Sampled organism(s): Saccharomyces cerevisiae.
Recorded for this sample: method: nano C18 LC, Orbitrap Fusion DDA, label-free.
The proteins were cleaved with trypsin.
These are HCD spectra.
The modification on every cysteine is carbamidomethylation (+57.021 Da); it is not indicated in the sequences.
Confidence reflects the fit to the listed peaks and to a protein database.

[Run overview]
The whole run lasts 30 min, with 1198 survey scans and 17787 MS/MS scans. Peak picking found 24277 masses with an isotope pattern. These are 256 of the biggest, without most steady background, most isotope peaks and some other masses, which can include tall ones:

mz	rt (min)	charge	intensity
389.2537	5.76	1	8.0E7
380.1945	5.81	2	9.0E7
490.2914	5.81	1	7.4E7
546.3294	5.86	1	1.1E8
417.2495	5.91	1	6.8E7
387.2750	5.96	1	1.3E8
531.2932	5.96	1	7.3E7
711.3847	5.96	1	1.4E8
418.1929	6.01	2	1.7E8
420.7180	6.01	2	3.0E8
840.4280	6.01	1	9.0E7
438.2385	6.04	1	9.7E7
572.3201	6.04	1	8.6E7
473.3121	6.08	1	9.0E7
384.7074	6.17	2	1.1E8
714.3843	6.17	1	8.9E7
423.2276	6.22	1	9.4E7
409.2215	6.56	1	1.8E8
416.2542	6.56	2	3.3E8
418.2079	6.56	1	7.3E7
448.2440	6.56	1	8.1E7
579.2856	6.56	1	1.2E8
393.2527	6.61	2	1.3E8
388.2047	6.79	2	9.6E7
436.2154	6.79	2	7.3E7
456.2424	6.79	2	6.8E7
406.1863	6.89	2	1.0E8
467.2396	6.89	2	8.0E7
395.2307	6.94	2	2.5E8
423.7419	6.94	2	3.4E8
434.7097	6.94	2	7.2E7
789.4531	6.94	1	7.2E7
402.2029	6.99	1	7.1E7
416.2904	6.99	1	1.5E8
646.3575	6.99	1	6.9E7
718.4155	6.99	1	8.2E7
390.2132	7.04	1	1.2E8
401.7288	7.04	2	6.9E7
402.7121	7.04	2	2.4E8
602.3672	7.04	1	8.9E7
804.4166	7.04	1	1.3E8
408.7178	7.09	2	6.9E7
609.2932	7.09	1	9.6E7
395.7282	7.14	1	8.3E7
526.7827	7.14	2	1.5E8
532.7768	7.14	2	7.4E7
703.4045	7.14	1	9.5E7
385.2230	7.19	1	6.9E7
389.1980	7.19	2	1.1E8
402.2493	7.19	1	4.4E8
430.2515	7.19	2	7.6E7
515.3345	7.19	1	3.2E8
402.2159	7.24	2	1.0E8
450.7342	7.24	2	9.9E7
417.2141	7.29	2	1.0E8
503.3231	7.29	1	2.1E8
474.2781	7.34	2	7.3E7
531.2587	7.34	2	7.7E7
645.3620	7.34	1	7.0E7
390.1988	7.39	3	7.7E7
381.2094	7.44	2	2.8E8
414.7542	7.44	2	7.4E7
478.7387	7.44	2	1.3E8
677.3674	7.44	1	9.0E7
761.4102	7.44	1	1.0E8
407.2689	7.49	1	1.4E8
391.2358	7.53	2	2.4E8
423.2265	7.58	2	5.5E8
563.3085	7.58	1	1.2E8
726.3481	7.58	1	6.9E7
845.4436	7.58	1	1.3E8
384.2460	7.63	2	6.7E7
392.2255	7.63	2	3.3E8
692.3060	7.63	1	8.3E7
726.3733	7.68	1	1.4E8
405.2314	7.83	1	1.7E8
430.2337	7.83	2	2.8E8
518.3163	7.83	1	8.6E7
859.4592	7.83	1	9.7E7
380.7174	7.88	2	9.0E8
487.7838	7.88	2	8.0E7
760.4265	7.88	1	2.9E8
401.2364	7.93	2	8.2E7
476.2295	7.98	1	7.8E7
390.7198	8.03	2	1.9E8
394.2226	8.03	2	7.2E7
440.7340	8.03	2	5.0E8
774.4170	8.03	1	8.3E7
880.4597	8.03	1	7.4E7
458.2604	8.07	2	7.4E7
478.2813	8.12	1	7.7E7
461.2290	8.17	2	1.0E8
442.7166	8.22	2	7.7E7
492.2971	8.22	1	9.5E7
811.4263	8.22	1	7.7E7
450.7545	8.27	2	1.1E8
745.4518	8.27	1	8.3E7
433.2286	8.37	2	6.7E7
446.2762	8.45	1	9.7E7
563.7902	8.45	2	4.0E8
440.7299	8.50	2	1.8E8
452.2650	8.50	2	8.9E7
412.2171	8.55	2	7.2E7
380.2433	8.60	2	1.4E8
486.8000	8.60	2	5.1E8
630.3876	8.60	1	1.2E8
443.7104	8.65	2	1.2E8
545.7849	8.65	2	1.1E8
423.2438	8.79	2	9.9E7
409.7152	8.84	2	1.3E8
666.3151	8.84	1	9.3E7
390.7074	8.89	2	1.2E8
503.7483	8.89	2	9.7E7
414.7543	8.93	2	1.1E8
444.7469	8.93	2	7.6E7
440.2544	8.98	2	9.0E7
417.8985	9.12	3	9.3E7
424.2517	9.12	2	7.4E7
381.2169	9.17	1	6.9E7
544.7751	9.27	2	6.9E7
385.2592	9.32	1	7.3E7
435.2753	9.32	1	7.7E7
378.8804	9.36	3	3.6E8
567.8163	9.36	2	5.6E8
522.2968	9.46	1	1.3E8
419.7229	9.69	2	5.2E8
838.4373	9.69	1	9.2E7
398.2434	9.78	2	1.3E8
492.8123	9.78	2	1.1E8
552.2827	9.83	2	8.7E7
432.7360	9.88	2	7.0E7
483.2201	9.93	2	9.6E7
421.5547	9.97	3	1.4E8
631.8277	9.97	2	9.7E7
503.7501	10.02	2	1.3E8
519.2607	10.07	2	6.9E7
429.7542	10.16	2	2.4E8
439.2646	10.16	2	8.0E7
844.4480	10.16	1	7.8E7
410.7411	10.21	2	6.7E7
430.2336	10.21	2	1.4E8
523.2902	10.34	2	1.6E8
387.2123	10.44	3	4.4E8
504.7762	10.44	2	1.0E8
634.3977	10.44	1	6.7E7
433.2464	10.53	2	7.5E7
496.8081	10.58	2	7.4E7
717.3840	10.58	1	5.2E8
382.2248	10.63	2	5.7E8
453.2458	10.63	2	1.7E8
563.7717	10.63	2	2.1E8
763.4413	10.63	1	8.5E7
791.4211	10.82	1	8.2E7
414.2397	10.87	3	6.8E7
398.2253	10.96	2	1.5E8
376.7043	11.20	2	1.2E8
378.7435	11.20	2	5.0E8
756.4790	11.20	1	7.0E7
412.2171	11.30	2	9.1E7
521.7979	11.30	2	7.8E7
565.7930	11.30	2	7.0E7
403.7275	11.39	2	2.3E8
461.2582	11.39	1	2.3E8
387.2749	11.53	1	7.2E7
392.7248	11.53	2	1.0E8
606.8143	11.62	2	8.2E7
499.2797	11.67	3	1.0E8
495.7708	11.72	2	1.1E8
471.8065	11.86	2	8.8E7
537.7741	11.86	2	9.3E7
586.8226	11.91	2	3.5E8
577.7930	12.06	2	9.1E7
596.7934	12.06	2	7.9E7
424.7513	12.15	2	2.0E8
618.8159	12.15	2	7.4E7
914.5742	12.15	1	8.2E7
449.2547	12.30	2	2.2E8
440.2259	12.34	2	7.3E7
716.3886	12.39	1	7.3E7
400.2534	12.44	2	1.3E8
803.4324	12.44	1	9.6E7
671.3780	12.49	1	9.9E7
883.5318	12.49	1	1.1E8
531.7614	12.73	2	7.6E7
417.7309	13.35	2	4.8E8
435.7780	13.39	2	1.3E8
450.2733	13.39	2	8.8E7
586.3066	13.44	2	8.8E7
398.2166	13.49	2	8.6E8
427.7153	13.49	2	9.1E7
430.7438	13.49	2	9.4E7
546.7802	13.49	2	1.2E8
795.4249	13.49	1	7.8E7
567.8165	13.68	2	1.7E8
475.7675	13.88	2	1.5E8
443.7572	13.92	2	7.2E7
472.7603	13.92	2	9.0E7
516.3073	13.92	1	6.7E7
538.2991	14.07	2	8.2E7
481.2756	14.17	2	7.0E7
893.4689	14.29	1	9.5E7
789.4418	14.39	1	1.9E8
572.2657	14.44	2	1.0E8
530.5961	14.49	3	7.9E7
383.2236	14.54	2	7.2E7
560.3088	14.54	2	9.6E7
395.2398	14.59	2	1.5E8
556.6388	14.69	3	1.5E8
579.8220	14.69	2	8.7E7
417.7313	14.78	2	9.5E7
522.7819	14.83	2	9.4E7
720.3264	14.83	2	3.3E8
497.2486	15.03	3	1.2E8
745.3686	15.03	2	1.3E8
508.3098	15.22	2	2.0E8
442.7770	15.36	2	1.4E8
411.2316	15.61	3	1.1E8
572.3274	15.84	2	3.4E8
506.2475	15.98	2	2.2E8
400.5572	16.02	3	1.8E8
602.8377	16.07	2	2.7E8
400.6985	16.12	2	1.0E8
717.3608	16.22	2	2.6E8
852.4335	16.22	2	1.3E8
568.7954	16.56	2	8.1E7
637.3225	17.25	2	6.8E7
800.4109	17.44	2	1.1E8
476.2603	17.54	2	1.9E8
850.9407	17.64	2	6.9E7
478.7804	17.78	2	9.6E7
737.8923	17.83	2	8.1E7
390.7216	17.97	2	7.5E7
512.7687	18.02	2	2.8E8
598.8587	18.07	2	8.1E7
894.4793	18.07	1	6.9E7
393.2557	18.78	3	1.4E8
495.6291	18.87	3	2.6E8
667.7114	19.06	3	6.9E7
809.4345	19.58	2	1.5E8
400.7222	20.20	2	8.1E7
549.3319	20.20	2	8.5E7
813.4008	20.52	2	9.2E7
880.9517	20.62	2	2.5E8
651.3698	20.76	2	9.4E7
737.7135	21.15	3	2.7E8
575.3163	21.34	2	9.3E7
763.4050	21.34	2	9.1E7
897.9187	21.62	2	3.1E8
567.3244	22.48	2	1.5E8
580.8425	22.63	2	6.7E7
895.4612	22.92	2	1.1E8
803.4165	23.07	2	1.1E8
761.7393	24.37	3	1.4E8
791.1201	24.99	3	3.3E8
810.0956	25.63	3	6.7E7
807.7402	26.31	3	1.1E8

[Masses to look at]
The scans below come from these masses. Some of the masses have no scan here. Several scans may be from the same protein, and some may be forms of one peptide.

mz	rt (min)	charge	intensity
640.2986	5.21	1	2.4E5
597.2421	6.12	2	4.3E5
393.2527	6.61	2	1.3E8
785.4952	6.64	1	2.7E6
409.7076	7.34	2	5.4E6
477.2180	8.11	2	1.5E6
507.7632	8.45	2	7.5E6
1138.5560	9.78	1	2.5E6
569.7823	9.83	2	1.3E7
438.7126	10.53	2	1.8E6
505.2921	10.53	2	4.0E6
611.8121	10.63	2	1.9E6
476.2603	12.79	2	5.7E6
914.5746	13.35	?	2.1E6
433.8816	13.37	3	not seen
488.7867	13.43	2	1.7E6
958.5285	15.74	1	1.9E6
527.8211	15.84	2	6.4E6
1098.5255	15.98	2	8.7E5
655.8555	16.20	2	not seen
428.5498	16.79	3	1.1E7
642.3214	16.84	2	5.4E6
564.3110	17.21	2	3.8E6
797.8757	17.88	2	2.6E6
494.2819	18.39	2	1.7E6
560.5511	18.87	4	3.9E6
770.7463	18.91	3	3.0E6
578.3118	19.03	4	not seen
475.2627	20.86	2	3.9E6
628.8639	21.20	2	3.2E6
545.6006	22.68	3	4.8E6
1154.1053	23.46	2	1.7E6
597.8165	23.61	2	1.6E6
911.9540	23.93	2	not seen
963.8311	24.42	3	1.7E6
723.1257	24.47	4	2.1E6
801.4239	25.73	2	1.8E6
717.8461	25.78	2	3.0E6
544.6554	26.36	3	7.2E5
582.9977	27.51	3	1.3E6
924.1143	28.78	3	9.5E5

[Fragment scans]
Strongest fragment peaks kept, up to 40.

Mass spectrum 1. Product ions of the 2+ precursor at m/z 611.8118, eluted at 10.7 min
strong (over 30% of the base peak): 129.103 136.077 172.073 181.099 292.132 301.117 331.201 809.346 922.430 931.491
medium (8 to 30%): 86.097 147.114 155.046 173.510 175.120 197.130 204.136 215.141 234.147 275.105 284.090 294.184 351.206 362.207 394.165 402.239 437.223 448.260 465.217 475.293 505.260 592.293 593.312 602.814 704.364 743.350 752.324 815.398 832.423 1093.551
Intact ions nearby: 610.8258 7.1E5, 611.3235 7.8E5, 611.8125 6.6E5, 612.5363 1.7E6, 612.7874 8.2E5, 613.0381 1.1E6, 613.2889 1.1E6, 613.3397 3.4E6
Marked peaks: 86.097: imm L/I | 129.103: y1-H2O | 136.077: imm Y | 147.114: y1 | 204.136: y2 | 275.105: b2-NH3 | 292.132: b2 | 362.207: y4 | 475.293: y5 | 704.364: y7 | 815.398: y8-NH3 | 832.423: y8 | 931.491: y9
Proposed sequence: YQVQNDIGTGK, 99%

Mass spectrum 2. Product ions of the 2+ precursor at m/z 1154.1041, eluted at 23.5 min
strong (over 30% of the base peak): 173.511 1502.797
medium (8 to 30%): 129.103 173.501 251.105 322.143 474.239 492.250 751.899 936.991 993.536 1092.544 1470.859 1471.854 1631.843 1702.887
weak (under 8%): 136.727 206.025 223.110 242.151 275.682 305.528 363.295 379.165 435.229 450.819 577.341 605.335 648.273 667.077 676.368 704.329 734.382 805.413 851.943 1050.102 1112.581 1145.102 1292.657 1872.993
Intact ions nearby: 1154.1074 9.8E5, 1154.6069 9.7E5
Marked peaks: 129.103: y1-H2O | 223.110: a2 | 242.151: int. AIG | 251.105: b2 | 322.143: b3 | 435.229: b4 | 474.239: b5-H2O | 492.250: b5 | 577.341: a6 | 605.335: b6 | 676.368: b7 | 751.899: y14^2+ | 805.413: b8 | 851.943: y16^2+ | 936.991: y18^2+ | 993.536: y19^2+ | 1092.544: y10 | 1145.102: prec-H2O^2+ | 1292.657: y12 | 1502.797: y14 | 1631.843: y15 | 1702.887: y16 | 1872.993: y18
Proposed sequence: SYAIGIAEPLSLHVDTYGTATK, 90%

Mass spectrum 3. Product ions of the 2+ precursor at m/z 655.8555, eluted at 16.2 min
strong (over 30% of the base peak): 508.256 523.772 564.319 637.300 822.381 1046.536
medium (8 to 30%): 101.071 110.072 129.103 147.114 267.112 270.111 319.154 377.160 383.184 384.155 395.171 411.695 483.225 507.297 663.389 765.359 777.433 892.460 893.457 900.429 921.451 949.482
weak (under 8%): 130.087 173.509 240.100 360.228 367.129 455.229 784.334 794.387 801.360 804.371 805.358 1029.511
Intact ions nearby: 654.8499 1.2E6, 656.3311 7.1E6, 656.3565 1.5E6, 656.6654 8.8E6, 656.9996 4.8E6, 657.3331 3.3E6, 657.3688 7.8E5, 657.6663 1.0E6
Marked peaks: 129.103: y1-H2O | 130.087: y1-NH3 | 147.114: y1
Proposed sequence: SNTYITTAGAALK, 45%; else FLQM[Oxidation]EARGKSK, 10%

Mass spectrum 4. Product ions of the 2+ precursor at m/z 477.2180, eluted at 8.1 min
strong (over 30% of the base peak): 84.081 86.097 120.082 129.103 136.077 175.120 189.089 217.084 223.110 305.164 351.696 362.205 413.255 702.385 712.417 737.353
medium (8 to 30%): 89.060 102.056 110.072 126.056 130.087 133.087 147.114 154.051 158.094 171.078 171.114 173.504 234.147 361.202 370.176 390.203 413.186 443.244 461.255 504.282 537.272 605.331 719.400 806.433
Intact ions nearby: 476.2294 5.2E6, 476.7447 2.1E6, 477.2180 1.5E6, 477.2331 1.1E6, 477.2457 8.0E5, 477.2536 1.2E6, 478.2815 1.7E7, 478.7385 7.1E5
Marked peaks: 84.081: imm K-NH3 | 102.056: imm E | 120.082: imm F | 129.103: y1-H2O | 130.087: y1-NH3 | 147.114: y1 | 189.089: a2 | 217.084: b2 | 390.203: y3 | 537.272: y4 | 737.353: y6
Proposed sequence: SEAEFNEK, 99%

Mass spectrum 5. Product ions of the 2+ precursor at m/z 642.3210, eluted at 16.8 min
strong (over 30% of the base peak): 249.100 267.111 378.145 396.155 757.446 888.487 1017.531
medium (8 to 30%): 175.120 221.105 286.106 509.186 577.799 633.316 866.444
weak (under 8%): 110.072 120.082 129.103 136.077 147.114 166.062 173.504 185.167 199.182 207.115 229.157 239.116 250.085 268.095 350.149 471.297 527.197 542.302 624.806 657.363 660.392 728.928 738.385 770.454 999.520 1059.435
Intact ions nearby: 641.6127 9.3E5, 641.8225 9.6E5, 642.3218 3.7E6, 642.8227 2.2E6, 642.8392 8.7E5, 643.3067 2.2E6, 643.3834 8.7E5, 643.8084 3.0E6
Marked peaks: 110.072: imm H | 175.120: y1 | 239.116: a2 | 249.100: b2-H2O | 267.111: b2 | 378.145: b3-H2O | 396.155: b3 | 509.186: b4-H2O | 527.197: b4 | 577.799: y10^2+ | 633.316: prec-H2O^2+ | 660.392: y6 | 757.446: y7 | 888.487: y8 | 999.520: y9-H2O | 1017.531: y9
Proposed sequence: EHEMPGLMAIR, 99%

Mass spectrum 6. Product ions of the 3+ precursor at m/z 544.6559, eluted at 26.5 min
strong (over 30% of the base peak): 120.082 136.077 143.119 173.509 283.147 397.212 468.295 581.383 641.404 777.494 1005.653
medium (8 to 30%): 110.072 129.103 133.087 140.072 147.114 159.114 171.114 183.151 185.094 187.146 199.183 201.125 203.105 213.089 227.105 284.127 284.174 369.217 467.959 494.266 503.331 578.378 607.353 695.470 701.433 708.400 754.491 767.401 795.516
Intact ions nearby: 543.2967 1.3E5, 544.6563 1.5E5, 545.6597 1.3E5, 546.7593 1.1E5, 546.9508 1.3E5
Marked peaks: 110.072: imm H | 129.103: y1-H2O | 147.114: y1 | 203.105: a2 | 213.089: b2-H2O | 284.127: int. PEG | 284.174: y2 | 397.212: int. PEGL | 467.959: y13^3+ | 468.295: y4 | 494.266: int. PEGLP | 503.331: y9^2+ | 581.383: y5 | 607.353: int. PEGLPL | 701.433: y13^2+ | 795.516: y7 | 1005.653: y9
Proposed sequence: ETPEGLPLTILLAHK, 99%

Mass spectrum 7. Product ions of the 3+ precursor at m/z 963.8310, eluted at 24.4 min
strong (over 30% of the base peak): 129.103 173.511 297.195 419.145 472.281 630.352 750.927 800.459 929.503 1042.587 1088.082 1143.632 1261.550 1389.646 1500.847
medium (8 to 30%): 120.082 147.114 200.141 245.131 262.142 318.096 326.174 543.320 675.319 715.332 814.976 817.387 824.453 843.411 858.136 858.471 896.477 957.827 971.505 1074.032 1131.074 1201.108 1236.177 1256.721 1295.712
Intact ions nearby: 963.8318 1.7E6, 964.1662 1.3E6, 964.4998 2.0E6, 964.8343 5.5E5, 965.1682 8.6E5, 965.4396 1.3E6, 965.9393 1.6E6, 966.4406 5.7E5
Marked peaks: 120.082: imm F | 129.103: y1-H2O | 147.114: y1 | 200.141: int. AK | 245.131: int. PF | 262.142: y2 | 297.195: int. PAK | 318.096: b3 | 326.174: int. PLD | 419.145: b4 | 472.281: y4 | 543.320: y5 | 630.352: y6 | 715.332: b7 | 750.927: y14^2+ | 800.459: y8 | 814.976: y15^2+ | 817.387: b16^2+ | 858.136: y25^3+ | 858.471: y25^3+ iso1 | 896.477: y26^3+ | 929.503: y9 | 957.827: prec-H2O^3+ | 1042.587: y10 | 1074.032: b21^2+ | 1088.082: y21^2+ | 1143.632: y11 | 1236.177: y24^2+ | 1256.721: y12 | 1261.550: b13 | 1389.646: b14 | 1500.847: y14
Proposed sequence: SDDTPAKPSSSGMKPFLTLEGISAPLDK, 99%

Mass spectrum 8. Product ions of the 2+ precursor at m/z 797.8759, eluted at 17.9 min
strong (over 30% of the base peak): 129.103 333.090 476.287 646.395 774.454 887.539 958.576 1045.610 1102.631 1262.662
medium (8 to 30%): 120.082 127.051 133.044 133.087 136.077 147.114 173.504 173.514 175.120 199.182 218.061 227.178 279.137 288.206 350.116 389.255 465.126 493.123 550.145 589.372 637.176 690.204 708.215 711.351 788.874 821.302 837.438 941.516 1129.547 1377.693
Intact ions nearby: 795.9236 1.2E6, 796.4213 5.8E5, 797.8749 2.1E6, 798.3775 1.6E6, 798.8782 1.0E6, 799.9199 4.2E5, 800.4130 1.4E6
Marked peaks: 133.044: a1 | 175.120: y1 | 218.061: b2 | 288.206: y2 | 333.090: b3 | 389.255: y3 | 465.126: a4 | 476.287: y4 | 493.123: b4 | 550.145: b5 | 589.372: y5 | 637.176: b6 | 646.395: y6 | 690.204: b7-H2O | 708.215: b7 | 774.454: y7 | 788.874: prec-H2O^2+ | 821.302: b8 | 887.539: y8 | 958.576: y9 | 1045.610: y10 | 1102.631: y11 | 1262.662: y12 | 1377.693: y13
Proposed sequence: CGDCGSALQGISTLR, 99%

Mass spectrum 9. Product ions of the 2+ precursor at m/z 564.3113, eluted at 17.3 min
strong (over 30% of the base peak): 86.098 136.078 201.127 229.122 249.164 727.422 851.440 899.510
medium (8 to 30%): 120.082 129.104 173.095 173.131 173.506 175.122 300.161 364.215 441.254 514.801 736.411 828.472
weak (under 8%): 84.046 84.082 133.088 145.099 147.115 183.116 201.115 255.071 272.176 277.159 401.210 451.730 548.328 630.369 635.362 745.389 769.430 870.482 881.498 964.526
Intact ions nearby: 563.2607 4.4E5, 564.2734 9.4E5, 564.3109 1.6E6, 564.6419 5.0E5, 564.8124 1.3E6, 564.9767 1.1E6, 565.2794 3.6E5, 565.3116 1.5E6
Marked peaks: 84.082: imm K-NH3 | 86.098: imm L/I | 147.115: y1 | 769.430: y7 | 870.482: y8
Proposed sequence: SGLTSLLDGHK, 75%

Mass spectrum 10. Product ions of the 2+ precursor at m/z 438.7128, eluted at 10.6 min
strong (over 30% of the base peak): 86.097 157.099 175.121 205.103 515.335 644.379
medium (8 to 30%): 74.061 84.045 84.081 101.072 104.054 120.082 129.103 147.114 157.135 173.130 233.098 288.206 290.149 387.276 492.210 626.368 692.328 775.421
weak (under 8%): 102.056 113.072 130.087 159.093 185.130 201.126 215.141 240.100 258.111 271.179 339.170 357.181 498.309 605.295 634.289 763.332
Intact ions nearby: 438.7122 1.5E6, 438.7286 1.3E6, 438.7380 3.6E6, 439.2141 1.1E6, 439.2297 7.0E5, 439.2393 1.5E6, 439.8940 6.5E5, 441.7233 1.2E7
Marked peaks: 84.045: imm E-H2O | 84.081: imm K-NH3 | 86.097: imm L/I | 102.056: imm E | 129.103: y1-H2O | 130.087: y1-NH3 | 147.114: y1 | 159.093: imm W | 215.141: a2 | 634.289: y5 | 763.332: y6
Proposed sequence: IEDGWEK, 90%

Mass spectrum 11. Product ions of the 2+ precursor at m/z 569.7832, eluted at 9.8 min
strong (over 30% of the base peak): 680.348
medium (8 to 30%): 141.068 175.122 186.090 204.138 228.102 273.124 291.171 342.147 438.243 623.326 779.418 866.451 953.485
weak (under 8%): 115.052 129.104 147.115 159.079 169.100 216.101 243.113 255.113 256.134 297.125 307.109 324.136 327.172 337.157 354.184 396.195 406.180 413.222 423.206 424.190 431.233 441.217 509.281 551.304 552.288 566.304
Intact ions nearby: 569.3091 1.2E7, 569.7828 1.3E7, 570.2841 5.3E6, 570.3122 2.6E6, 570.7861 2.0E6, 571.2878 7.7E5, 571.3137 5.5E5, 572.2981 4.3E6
Marked peaks: 115.052: b2 | 129.104: y1-H2O | 141.068: int. AS-H2O | 147.115: y1 | 159.079: int. AS | 186.090: b3 | 204.138: y2 | 216.101: int. GAS | 243.113: int. GGGA | 255.113: b4-H2O | 273.124: b4 | 291.171: y3 | 342.147: b5-H2O | 438.243: y4 | 441.217: b6-H2O | 509.281: y5 | 566.304: y6 | 623.326: y7 | 680.348: y8 | 779.418: y9 | 866.451: y10 | 953.485: y11
Proposed sequence: GGASSVGGGAFSGK, 99%

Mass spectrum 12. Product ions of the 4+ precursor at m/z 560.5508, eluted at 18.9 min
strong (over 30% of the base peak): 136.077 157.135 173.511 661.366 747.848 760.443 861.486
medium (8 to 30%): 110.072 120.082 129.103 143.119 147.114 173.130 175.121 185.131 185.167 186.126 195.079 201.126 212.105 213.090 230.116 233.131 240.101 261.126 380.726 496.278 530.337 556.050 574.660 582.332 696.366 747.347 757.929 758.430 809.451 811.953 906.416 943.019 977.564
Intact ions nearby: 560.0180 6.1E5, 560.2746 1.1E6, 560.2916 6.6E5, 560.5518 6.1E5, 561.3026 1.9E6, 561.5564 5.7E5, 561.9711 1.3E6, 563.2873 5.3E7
Marked peaks: 110.072: imm H | 120.082: imm F | 129.103: y1-H2O | 136.077: imm Y | 147.114: y1 | 186.126: y2-H2O | 230.116: a2 | 240.101: b2-H2O | 496.278: y18^4+ | 530.337: y5 | 556.050: prec-H2O^4+ | 574.660: y16^3+ | 661.366: y18^3+ | 747.347: b6-NH3 | 811.953: y15^2+ | 861.486: y16^2+ | 943.019: y17^2+
Proposed sequence: QEPYVFNARPDGVHVINVGK, 90%

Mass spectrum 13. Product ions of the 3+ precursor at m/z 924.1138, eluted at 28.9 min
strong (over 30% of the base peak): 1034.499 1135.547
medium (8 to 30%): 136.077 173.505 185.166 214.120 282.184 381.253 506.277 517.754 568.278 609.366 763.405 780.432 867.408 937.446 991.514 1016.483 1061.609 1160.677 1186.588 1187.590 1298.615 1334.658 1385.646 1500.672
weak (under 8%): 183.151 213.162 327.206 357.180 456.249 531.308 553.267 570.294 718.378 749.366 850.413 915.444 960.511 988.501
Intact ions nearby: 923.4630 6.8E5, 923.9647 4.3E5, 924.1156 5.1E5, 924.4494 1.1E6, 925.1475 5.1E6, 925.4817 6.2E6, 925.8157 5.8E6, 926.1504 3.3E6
Marked peaks: 136.077: imm Y | 718.378: y6 | 991.514: y9 | 1034.499: y19^2+
Proposed sequence: QFSDSHGEIAYLMADISSVNQSEIK via the M+1 peak, 30%

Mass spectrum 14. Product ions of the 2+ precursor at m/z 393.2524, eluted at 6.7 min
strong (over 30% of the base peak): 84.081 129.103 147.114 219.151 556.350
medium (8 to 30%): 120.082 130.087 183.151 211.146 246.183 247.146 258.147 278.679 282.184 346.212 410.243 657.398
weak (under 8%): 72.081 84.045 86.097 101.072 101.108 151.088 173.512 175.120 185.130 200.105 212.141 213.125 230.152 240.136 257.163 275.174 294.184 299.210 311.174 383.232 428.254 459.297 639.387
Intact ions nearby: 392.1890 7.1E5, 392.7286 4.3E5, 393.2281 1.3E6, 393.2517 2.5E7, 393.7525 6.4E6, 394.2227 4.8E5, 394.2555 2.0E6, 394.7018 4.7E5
Marked peaks: 84.045: imm Q-NH3 | 84.081: imm K-NH3 | 86.097: imm L/I | 101.072: imm Q | 101.108: a1 | 129.103: y1-H2O | 130.087: y1-NH3 | 147.114: y1 | 212.141: b2-H2O | 213.125: b2-NH3 | 230.152: b2 | 257.163: y2-H2O | 258.147: y2-NH3 | 275.174: y2 | 278.679: y5^2+ | 282.184: int. PLA | 299.210: a3 | 346.212: y3 | 383.232: int. TPLA | 410.243: int. PLAQ | 459.297: y4 | 556.350: y5 | 639.387: b6 | 657.398: y6
Proposed sequence: KTPLAQK, 99%

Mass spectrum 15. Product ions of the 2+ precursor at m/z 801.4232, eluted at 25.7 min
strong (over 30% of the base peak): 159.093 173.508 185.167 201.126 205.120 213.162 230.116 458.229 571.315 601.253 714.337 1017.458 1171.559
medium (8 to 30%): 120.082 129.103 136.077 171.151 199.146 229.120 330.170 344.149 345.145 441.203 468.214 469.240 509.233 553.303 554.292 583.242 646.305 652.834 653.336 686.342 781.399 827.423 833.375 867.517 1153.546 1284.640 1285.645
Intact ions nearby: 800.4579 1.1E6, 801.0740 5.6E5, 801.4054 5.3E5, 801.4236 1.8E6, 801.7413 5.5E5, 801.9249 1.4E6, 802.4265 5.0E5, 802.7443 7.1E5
Marked peaks: 120.082: imm F | 129.103: y1-H2O | 136.077: imm Y | 171.151: a2 | 199.146: b2 | 201.126: y2-NH3 | 781.399: y7 | 1171.559: y11-H2O
Proposed sequence: VVLTSSYAAVFDMAK, 60%

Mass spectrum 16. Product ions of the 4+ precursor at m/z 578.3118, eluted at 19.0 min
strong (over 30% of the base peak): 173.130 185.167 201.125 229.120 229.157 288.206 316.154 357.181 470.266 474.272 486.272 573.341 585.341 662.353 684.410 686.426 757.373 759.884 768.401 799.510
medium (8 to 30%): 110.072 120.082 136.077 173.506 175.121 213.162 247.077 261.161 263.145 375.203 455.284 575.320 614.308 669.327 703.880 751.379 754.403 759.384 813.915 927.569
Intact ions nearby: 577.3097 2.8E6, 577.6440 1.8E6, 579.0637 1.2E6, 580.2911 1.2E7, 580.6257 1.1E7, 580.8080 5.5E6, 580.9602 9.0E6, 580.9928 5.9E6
Marked peaks: 110.072: imm H | 173.130: int. TV-CO | 175.121: y1 | 185.167: int. VI-CO | 201.125: int. TV | 213.162: int. VI | 229.120: int. ID | 288.206: y2 | 316.154: int. DTV | 474.272: y4 | 486.272: b4 | 575.320: y5 | 585.341: b5 | 614.308: y11^2+ | 662.353: y6 | 669.327: y12-H2O^2+ | 684.410: b6 | 703.880: b13^2+ | 757.373: y14^2+ | 759.884: b14-NH3^2+ | 768.401: b14^2+ | 813.915: y15^2+
Proposed sequence: RIDTVVISAQHADEISTADLR, 99%

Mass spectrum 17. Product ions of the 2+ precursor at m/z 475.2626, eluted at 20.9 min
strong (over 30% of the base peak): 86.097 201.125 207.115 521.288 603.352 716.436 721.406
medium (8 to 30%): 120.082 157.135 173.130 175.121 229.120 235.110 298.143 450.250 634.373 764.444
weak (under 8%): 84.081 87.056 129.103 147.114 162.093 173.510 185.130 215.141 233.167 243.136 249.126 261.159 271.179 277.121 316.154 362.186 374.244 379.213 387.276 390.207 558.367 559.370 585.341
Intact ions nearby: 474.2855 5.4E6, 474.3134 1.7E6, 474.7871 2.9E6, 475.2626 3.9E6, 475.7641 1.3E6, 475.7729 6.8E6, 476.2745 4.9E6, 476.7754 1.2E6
Marked peaks: 86.097: imm L/I | 120.082: imm F | 157.135: int. LA-CO | 175.121: y1 | 185.130: int. LA | 201.125: a2 | 229.120: b2 | 298.143: b3-H2O | 316.154: b3 | 362.186: y3-NH3 | 379.213: y3 | 450.250: y4 | 521.288: y5 | 634.373: y6 | 721.406: y7
Proposed sequence: DISLAAFGR, 99%

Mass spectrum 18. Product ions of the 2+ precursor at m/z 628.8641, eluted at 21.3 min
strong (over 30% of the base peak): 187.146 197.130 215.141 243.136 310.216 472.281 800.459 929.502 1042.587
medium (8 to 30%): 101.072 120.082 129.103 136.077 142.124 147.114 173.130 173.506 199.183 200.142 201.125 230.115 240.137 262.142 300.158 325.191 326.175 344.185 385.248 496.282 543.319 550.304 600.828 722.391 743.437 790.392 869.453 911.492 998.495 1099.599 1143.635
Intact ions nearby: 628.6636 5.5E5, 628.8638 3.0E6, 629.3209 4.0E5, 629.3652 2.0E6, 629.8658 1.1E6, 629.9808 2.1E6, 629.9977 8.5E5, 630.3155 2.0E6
Against scan 7, the neutral mass is about 1632.76 Da lighter. Shared peaks include that scan's y1, y2, y4, y5, y8, y9, y10 and y11.
Marked peaks: 129.103: y1-H2O | 147.114: y1 | 173.130: int. IS-CO | 187.146: a2 | 197.130: b2-H2O | 201.125: int. IS | 215.141: b2 | 243.136: int. LE | 262.142: y2 | 300.158: int. LEG | 310.216: b3-H2O | 326.175: int. PLD | 344.185: int. TLE | 472.281: y4 | 496.282: b5-H2O | 543.319: y5 | 743.437: y7 | 800.459: y8 | 911.492: y9-H2O | 929.502: y9 | 1042.587: y10 | 1143.635: y11
Proposed sequence: LTLEGISAPLDK, 99%

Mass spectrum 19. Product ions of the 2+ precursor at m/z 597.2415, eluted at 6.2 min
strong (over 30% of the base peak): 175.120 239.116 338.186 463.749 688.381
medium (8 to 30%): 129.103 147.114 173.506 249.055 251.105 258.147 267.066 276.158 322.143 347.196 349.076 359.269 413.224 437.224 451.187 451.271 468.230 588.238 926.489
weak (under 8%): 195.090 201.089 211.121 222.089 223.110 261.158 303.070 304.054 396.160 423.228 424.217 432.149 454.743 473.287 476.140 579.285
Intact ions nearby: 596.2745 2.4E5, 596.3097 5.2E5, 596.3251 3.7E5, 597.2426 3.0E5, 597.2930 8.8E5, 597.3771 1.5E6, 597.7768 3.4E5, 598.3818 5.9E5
Marked peaks: 175.120: y1 | 588.238: prec-H2O^2+
Proposed sequence: QEDGGEDSNSR, 60%

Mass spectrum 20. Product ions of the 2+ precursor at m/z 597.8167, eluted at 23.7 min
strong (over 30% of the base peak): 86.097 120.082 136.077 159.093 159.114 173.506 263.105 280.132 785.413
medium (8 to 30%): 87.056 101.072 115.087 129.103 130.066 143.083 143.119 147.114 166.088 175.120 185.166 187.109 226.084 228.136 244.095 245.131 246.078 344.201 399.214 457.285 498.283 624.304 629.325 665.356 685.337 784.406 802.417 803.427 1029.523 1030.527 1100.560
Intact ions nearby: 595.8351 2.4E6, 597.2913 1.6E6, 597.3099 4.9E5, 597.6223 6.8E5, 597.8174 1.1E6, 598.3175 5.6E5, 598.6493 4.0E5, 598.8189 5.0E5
Marked peaks: 86.097: imm L/I | 87.056: imm N | 120.082: imm F | 166.088: y1 | 226.084: b2-H2O | 244.095: b2 | 263.105: y2-NH3 | 280.132: y2 | 344.201: int. PFV | 457.285: int. PFVL | 685.337: b6-H2O | 784.406: b7-H2O | 802.417: b7
Proposed sequence: ENSKPFVLNF, 85%

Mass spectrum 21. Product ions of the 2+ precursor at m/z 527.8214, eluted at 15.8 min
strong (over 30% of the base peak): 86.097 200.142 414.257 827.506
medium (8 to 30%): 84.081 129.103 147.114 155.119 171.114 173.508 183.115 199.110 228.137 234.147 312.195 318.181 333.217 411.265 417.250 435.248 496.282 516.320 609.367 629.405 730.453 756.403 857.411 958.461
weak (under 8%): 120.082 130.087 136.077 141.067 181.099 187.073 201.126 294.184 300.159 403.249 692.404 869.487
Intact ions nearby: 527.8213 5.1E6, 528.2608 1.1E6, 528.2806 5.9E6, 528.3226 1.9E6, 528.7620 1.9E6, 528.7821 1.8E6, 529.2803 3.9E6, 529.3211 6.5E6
Marked peaks: 84.081: imm K-NH3 | 86.097: imm L/I | 129.103: y1-H2O | 130.087: y1-NH3 | 147.114: y1 | 171.114: int. PT-CO | 181.099: int. PT-H2O | 199.110: int. PT | 200.142: a2 | 228.137: b2 | 294.184: int. LPT-H2O | 312.195: int. LPT | 318.181: y3 | 411.265: int. PTIV | 414.257: y8^2+ | 417.250: y4 | 516.320: y5 | 629.405: y6 | 730.453: y7 | 827.506: y8
Proposed sequence: NLPTIVVNGK, 99%

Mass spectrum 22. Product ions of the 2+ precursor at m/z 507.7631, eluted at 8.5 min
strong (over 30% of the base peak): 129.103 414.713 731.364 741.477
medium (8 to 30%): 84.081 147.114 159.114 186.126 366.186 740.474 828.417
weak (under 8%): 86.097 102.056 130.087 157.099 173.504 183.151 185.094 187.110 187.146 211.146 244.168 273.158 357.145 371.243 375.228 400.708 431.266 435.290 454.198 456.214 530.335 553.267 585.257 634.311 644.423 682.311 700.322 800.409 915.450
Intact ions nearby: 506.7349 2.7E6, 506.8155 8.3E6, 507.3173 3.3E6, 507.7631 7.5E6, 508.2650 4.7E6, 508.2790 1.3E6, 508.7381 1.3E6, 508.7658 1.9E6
Marked peaks: 84.081: imm K-NH3 | 102.056: imm E | 129.103: y1-H2O | 130.087: y1-NH3 | 147.114: y1 | 157.099: int. SP-CO | 159.114: a2 | 185.094: int. SP | 187.110: b2 | 357.145: int. PGSD | 366.186: y7^2+ | 375.228: y3 | 414.713: y8^2+ | 454.198: int. PPGSD | 456.214: int. PGSDV | 553.267: int. PPGSDV | 585.257: int. PGSDVE | 634.311: y6 | 731.364: y7 | 828.417: y8 | 915.450: y9
Proposed sequence: VSPPGSDVEK, 99%
Further peaks fit a co-eluting peptide: SGKPLVGGGIK [z=2] - 273.158: b3 | 431.266: y5 | 530.335: y6 | 740.474: y8

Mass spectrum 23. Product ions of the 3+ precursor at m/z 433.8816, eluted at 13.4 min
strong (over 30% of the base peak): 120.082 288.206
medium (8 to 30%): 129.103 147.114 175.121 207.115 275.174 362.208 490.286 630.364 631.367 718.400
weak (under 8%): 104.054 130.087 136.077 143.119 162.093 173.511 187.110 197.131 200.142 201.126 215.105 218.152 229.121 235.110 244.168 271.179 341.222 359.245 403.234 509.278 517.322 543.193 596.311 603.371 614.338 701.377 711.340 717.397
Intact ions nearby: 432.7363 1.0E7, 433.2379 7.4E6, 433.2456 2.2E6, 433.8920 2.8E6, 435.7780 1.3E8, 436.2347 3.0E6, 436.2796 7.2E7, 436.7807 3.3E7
Marked peaks: 104.054: imm M | 175.121: y1 | 271.179: y2-NH3 | 288.206: y2 | 359.245: y3 | 490.286: y4 | 543.193: b4 | 603.371: y5
Proposed sequence: EHEM[Oxidation]PGLMAIR, 95%

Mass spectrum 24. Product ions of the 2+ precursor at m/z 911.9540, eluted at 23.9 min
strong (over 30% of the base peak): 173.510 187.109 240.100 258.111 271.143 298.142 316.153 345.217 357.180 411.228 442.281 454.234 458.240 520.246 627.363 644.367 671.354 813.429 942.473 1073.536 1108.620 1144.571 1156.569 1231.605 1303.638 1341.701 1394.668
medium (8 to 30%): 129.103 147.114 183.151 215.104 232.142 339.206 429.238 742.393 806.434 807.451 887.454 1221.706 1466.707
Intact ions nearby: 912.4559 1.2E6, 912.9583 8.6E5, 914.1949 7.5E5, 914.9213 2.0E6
Marked peaks: 129.103: y1-H2O | 147.114: y1 | 187.109: a2 | 215.104: b2 | 298.142: b3-H2O | 316.153: b3 | 345.217: y3 | 411.228: b4-H2O | 429.238: b4 | 887.454: y8 | 1073.536: y9 | 1144.571: y10 | 1231.605: y11 | 1394.668: y12
Proposed sequence: DVTLYSAWDEQGLPTK, 98%

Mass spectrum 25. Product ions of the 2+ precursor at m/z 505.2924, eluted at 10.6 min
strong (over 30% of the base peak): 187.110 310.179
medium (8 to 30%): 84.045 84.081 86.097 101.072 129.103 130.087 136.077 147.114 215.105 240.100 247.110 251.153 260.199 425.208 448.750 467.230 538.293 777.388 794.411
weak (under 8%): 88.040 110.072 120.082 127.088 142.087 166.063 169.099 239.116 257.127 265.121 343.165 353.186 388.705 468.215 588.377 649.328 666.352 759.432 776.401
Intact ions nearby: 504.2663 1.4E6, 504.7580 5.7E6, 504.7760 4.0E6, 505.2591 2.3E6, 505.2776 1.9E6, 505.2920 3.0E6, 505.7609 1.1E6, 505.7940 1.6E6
Marked peaks: 84.045: imm E-H2O | 84.081: imm K-NH3 | 86.097: imm L/I | 110.072: imm H | 129.103: y1-H2O | 130.087: y1-NH3 | 147.114: y1 | 251.153: b2 | 260.199: y2 | 448.750: y8^2+ | 759.432: y7
Proposed sequence: IHEGLAEIK, 99%

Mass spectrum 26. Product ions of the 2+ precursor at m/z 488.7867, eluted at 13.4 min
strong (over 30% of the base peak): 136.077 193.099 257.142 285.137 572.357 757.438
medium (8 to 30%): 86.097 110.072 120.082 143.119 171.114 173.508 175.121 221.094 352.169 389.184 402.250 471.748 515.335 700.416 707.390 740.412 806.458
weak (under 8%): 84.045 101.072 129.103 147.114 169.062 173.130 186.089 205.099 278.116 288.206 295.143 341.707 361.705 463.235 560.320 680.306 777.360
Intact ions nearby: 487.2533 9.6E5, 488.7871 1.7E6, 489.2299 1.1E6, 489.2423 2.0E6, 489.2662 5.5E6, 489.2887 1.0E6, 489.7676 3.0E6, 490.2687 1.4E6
Marked peaks: 120.082: imm F | 143.119: a2 | 171.114: b2 | 175.121: y1 | 560.320: y5 | 707.390: y6 | 806.458: y7
Proposed sequence: AVVFNTVAR, 90%

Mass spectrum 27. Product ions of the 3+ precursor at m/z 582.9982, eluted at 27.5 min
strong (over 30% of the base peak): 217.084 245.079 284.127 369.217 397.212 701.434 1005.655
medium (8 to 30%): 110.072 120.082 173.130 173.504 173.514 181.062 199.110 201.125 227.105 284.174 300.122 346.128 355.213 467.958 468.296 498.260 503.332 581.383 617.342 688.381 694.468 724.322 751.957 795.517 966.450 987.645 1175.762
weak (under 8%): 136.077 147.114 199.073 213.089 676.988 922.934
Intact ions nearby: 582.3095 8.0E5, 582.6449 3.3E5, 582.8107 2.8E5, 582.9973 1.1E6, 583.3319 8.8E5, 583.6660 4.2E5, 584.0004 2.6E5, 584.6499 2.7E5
Relative to scan 6, the neutral mass is about 115.03 Da heavier. The peaks in common include scan 6's y2, y4, y5, y7, y9, y9^2+, y13^2+ and y13^3+.
Marked peaks: 110.072: imm H | 147.114: y1 | 199.110: int. TP | 217.084: a2 | 227.105: int. PE | 245.079: b2 | 284.127: int. PEG | 284.174: y2 | 346.128: b3 | 355.213: y3 | 397.212: int. PEGL | 467.958: y13^3+ | 468.296: y4 | 503.332: y9^2+ | 581.383: y5 | 694.468: y6 | 701.434: y13^2+ | 724.322: b7-H2O | 751.957: y14^2+ | 795.517: y7 | 987.645: y9-H2O | 1005.655: y9 | 1175.762: y11
Proposed sequence: DETPEGLPLTILLAHK, 99%

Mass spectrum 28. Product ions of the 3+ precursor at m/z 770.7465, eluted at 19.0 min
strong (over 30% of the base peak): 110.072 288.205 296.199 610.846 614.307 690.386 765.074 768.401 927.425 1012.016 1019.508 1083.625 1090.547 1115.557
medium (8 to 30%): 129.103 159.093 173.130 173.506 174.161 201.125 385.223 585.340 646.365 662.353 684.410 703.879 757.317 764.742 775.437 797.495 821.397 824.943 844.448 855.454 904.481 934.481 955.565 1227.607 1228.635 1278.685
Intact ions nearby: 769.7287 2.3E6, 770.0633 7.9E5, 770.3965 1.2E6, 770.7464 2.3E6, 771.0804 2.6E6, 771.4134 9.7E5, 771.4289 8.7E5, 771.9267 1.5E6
Same neutral mass as scan 16, in a different charge state and at about the same time. The peaks in common include that scan's b5, b6, b13^2+, b14^2+, y2, y6 and y11^2+.
Marked peaks: 110.072: imm H | 173.130: int. TV-CO | 201.125: int. TV | 288.205: y2 | 385.223: b3 | 585.340: b5 | 610.846: b11^2+ | 614.307: y11^2+ | 646.365: b12^2+ | 662.353: y6 | 684.410: b6 | 703.879: b13^2+ | 764.742: prec-H2O^3+ | 765.074: prec-NH3^3+ | 768.401: b14^2+ | 775.437: y7 | 797.495: b7 | 824.943: b15^2+ | 904.481: y8 | 955.565: b9 | 1012.016: b19^2+ | 1019.508: y9 | 1083.625: b10 | 1090.547: y10 | 1227.607: y11
Proposed sequence: RIDTVVISAQHADEISTADLR, 99%

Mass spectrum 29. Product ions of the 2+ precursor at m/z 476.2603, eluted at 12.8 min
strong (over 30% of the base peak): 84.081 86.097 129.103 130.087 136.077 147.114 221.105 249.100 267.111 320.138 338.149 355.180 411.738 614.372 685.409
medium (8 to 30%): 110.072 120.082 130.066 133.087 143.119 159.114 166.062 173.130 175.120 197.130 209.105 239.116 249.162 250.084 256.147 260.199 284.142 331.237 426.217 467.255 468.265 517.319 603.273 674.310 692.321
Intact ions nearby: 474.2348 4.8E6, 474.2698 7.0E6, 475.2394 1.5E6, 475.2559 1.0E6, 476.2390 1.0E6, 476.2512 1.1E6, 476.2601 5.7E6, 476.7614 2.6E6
Marked peaks: 84.081: imm K-NH3 | 86.097: imm L/I | 110.072: imm H | 129.103: y1-H2O | 130.087: y1-NH3 | 147.114: y1 | 209.105: int. HA | 239.116: a2 | 249.100: b2-H2O | 256.147: int. PW-CO | 260.199: y2 | 267.111: b2 | 284.142: int. PW | 320.138: b3-H2O | 331.237: y3 | 338.149: b3 | 355.180: int. APW | 411.738: y7^2+ | 426.217: int. APWA | 467.255: prec-H2O^2+ | 468.265: int. PWAL | 517.319: y4 | 603.273: b5-H2O | 614.372: y5 | 674.310: b6-H2O | 685.409: y6 | 692.321: b6
Proposed sequence: EHAPWALK, 99%

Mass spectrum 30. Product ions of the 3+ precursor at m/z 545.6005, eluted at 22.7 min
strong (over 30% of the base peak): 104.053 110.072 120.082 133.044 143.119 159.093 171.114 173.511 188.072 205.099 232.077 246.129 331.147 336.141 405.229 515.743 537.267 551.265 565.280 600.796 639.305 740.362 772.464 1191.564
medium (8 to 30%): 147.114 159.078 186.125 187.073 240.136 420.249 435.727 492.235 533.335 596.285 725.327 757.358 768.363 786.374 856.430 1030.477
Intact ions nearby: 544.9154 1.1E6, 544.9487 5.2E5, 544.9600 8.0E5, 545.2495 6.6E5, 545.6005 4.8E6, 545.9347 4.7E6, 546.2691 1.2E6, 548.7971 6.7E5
Marked peaks: 104.053: imm M | 110.072: imm H | 133.044: imm C(cam) | 143.119: a2 | 159.093: imm W | 171.114: b2 | 205.099: y1 | 331.147: b3 | 336.141: y2 | 405.229: int. PAHV | 596.285: y10^2+ | 600.796: b11^2+ | 740.362: y6 | 768.363: y13^2+ | 1191.564: y10
Proposed sequence: VACIGAWHPAHVMW, 99%

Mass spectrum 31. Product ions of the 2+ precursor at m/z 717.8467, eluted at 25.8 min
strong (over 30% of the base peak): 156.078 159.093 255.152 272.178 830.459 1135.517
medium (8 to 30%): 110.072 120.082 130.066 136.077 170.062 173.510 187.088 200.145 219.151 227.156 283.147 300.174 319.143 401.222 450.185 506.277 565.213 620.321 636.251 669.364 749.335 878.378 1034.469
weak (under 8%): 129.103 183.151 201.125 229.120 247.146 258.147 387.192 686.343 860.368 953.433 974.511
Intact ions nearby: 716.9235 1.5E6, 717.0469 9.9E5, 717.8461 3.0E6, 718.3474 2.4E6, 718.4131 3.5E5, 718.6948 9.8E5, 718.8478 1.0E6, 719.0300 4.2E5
Marked peaks: -
Proposed sequence: unassigned

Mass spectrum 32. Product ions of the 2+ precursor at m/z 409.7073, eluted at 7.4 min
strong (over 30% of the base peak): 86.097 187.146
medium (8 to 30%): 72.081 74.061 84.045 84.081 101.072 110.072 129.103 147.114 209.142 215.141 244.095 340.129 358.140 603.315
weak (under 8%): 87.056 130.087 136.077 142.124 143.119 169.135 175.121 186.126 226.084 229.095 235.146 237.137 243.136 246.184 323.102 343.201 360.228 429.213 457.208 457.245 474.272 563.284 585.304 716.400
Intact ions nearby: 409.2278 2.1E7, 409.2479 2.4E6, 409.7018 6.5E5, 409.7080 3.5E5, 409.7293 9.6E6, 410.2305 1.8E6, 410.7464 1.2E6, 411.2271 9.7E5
Marked peaks: 72.081: imm V | 84.045: imm Q-NH3 | 84.081: imm K-NH3 | 87.056: imm N | 101.072: imm Q | 129.103: y1-H2O | 130.087: y1-NH3 | 147.114: y1 | 246.184: y2 | 343.201: y3-NH3 | 360.228: y3 | 457.245: y4-H2O | 585.304: y5-H2O | 603.315: y5
Proposed sequence: SQQDNVK, 95%

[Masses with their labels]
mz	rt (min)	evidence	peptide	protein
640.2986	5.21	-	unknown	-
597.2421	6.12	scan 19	QEDGGEDSNSR (uncertain)	HSP42, if the peptide is right
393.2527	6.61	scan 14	KTPLAQK	RPL3
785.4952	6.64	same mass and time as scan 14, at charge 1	KTPLAQK	RPL3
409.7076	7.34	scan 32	SQQDNVK	KRS1
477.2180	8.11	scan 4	SEAEFNEK	ADI1
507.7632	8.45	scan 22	VSPPGSDVEK	ABP1
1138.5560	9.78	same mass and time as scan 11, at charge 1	GGASSVGGGAFSGK	SAM2 (or a close relative)
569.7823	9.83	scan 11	GGASSVGGGAFSGK	SAM2 (or a close relative)
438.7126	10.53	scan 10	IEDGWEK	BDH1
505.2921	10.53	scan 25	IHEGLAEIK	ARG4
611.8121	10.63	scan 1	YQVQNDIGTGK	ADO1
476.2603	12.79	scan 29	EHAPWALK	LEU1
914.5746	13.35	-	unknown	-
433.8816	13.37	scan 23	EHEM[Oxidation]PGLMAIR	SAH1
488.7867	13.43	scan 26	AVVFNTVAR	AAP1
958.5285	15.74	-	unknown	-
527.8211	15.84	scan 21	NLPTIVVNGK	GRX8
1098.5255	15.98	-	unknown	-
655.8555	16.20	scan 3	SNTYITTAGAALK (only a guess)	YNL247W, if the peptide is right
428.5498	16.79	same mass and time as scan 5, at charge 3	EHEMPGLMAIR	SAH1
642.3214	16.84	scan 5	EHEMPGLMAIR	SAH1
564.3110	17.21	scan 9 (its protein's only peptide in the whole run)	SGLTSLLDGHK (uncertain)	GPI16, if the peptide is right (rests on one peptide)
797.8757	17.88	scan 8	CGDCGSALQGISTLR	RPL34A (or a close relative)
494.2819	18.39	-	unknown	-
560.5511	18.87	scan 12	QEPYVFNARPDGVHVINVGK	RPS0B (or a close relative)
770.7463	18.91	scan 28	RIDTVVISAQHADEISTADLR	SAM2
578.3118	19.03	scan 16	RIDTVVISAQHADEISTADLR	SAM2
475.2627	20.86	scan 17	DISLAAFGR	SAH1
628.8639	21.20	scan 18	LTLEGISAPLDK	LEU1
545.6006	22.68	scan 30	VACIGAWHPAHVMW	RPL3
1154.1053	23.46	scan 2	SYAIGIAEPLSLHVDTYGTATK	SAM2 (or a close relative)
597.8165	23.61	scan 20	ENSKPFVLNF	ADO1
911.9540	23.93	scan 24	DVTLYSAWDEQGLPTK	YNL247W
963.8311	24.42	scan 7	SDDTPAKPSSSGMKPFLTLEGISAPLDK	LEU1
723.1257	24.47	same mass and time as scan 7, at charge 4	SDDTPAKPSSSGMKPFLTLEGISAPLDK	LEU1
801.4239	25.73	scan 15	VVLTSSYAAVFDMAK (uncertain)	GRE2, if the peptide is right
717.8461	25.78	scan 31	unknown	-
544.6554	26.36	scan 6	ETPEGLPLTILLAHK	SAM2 (or a close relative)
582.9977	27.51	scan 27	DETPEGLPLTILLAHK	SAM2 (or a close relative)
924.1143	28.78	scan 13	QFSDSHGEIAYLMADISSVNQSEIK via the M+1 peak (only a guess)	SER33, if the peptide is right

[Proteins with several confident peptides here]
- Scans 1 and 20: 2 peptides of Adenosine kinase (ADO1, P47143). These scans cover residues 110-120 and 183-192 of its 340 residues.
- Scans 2, 6, 11, 16, 27 and 28: 5 peptides of S-adenosylmethionine synthase 2 (SAM2, P19358). These scans cover residues 133-148, 188-208, 261-274 and 308-329 of its 384 residues. 4 of the peptides could also come from a close relative.
- Scans 5, 17 and 23: 2 peptides of Adenosylhomocysteinase (SAH1, P39954). These scans cover residues 12-20 and 27-37 of its 449 residues.
- Scans 7, 18 and 29: 3 peptides of 3-isopropylmalate dehydratase (LEU1, P07264). These scans cover residues 533-560 and 632-639 of its 779 residues.
- Scans 14 and 30: 2 peptides of Large ribosomal subunit protein uL3 (RPL3, P14126). These scans cover residues 168-174 and 249-262 of its 387 residues.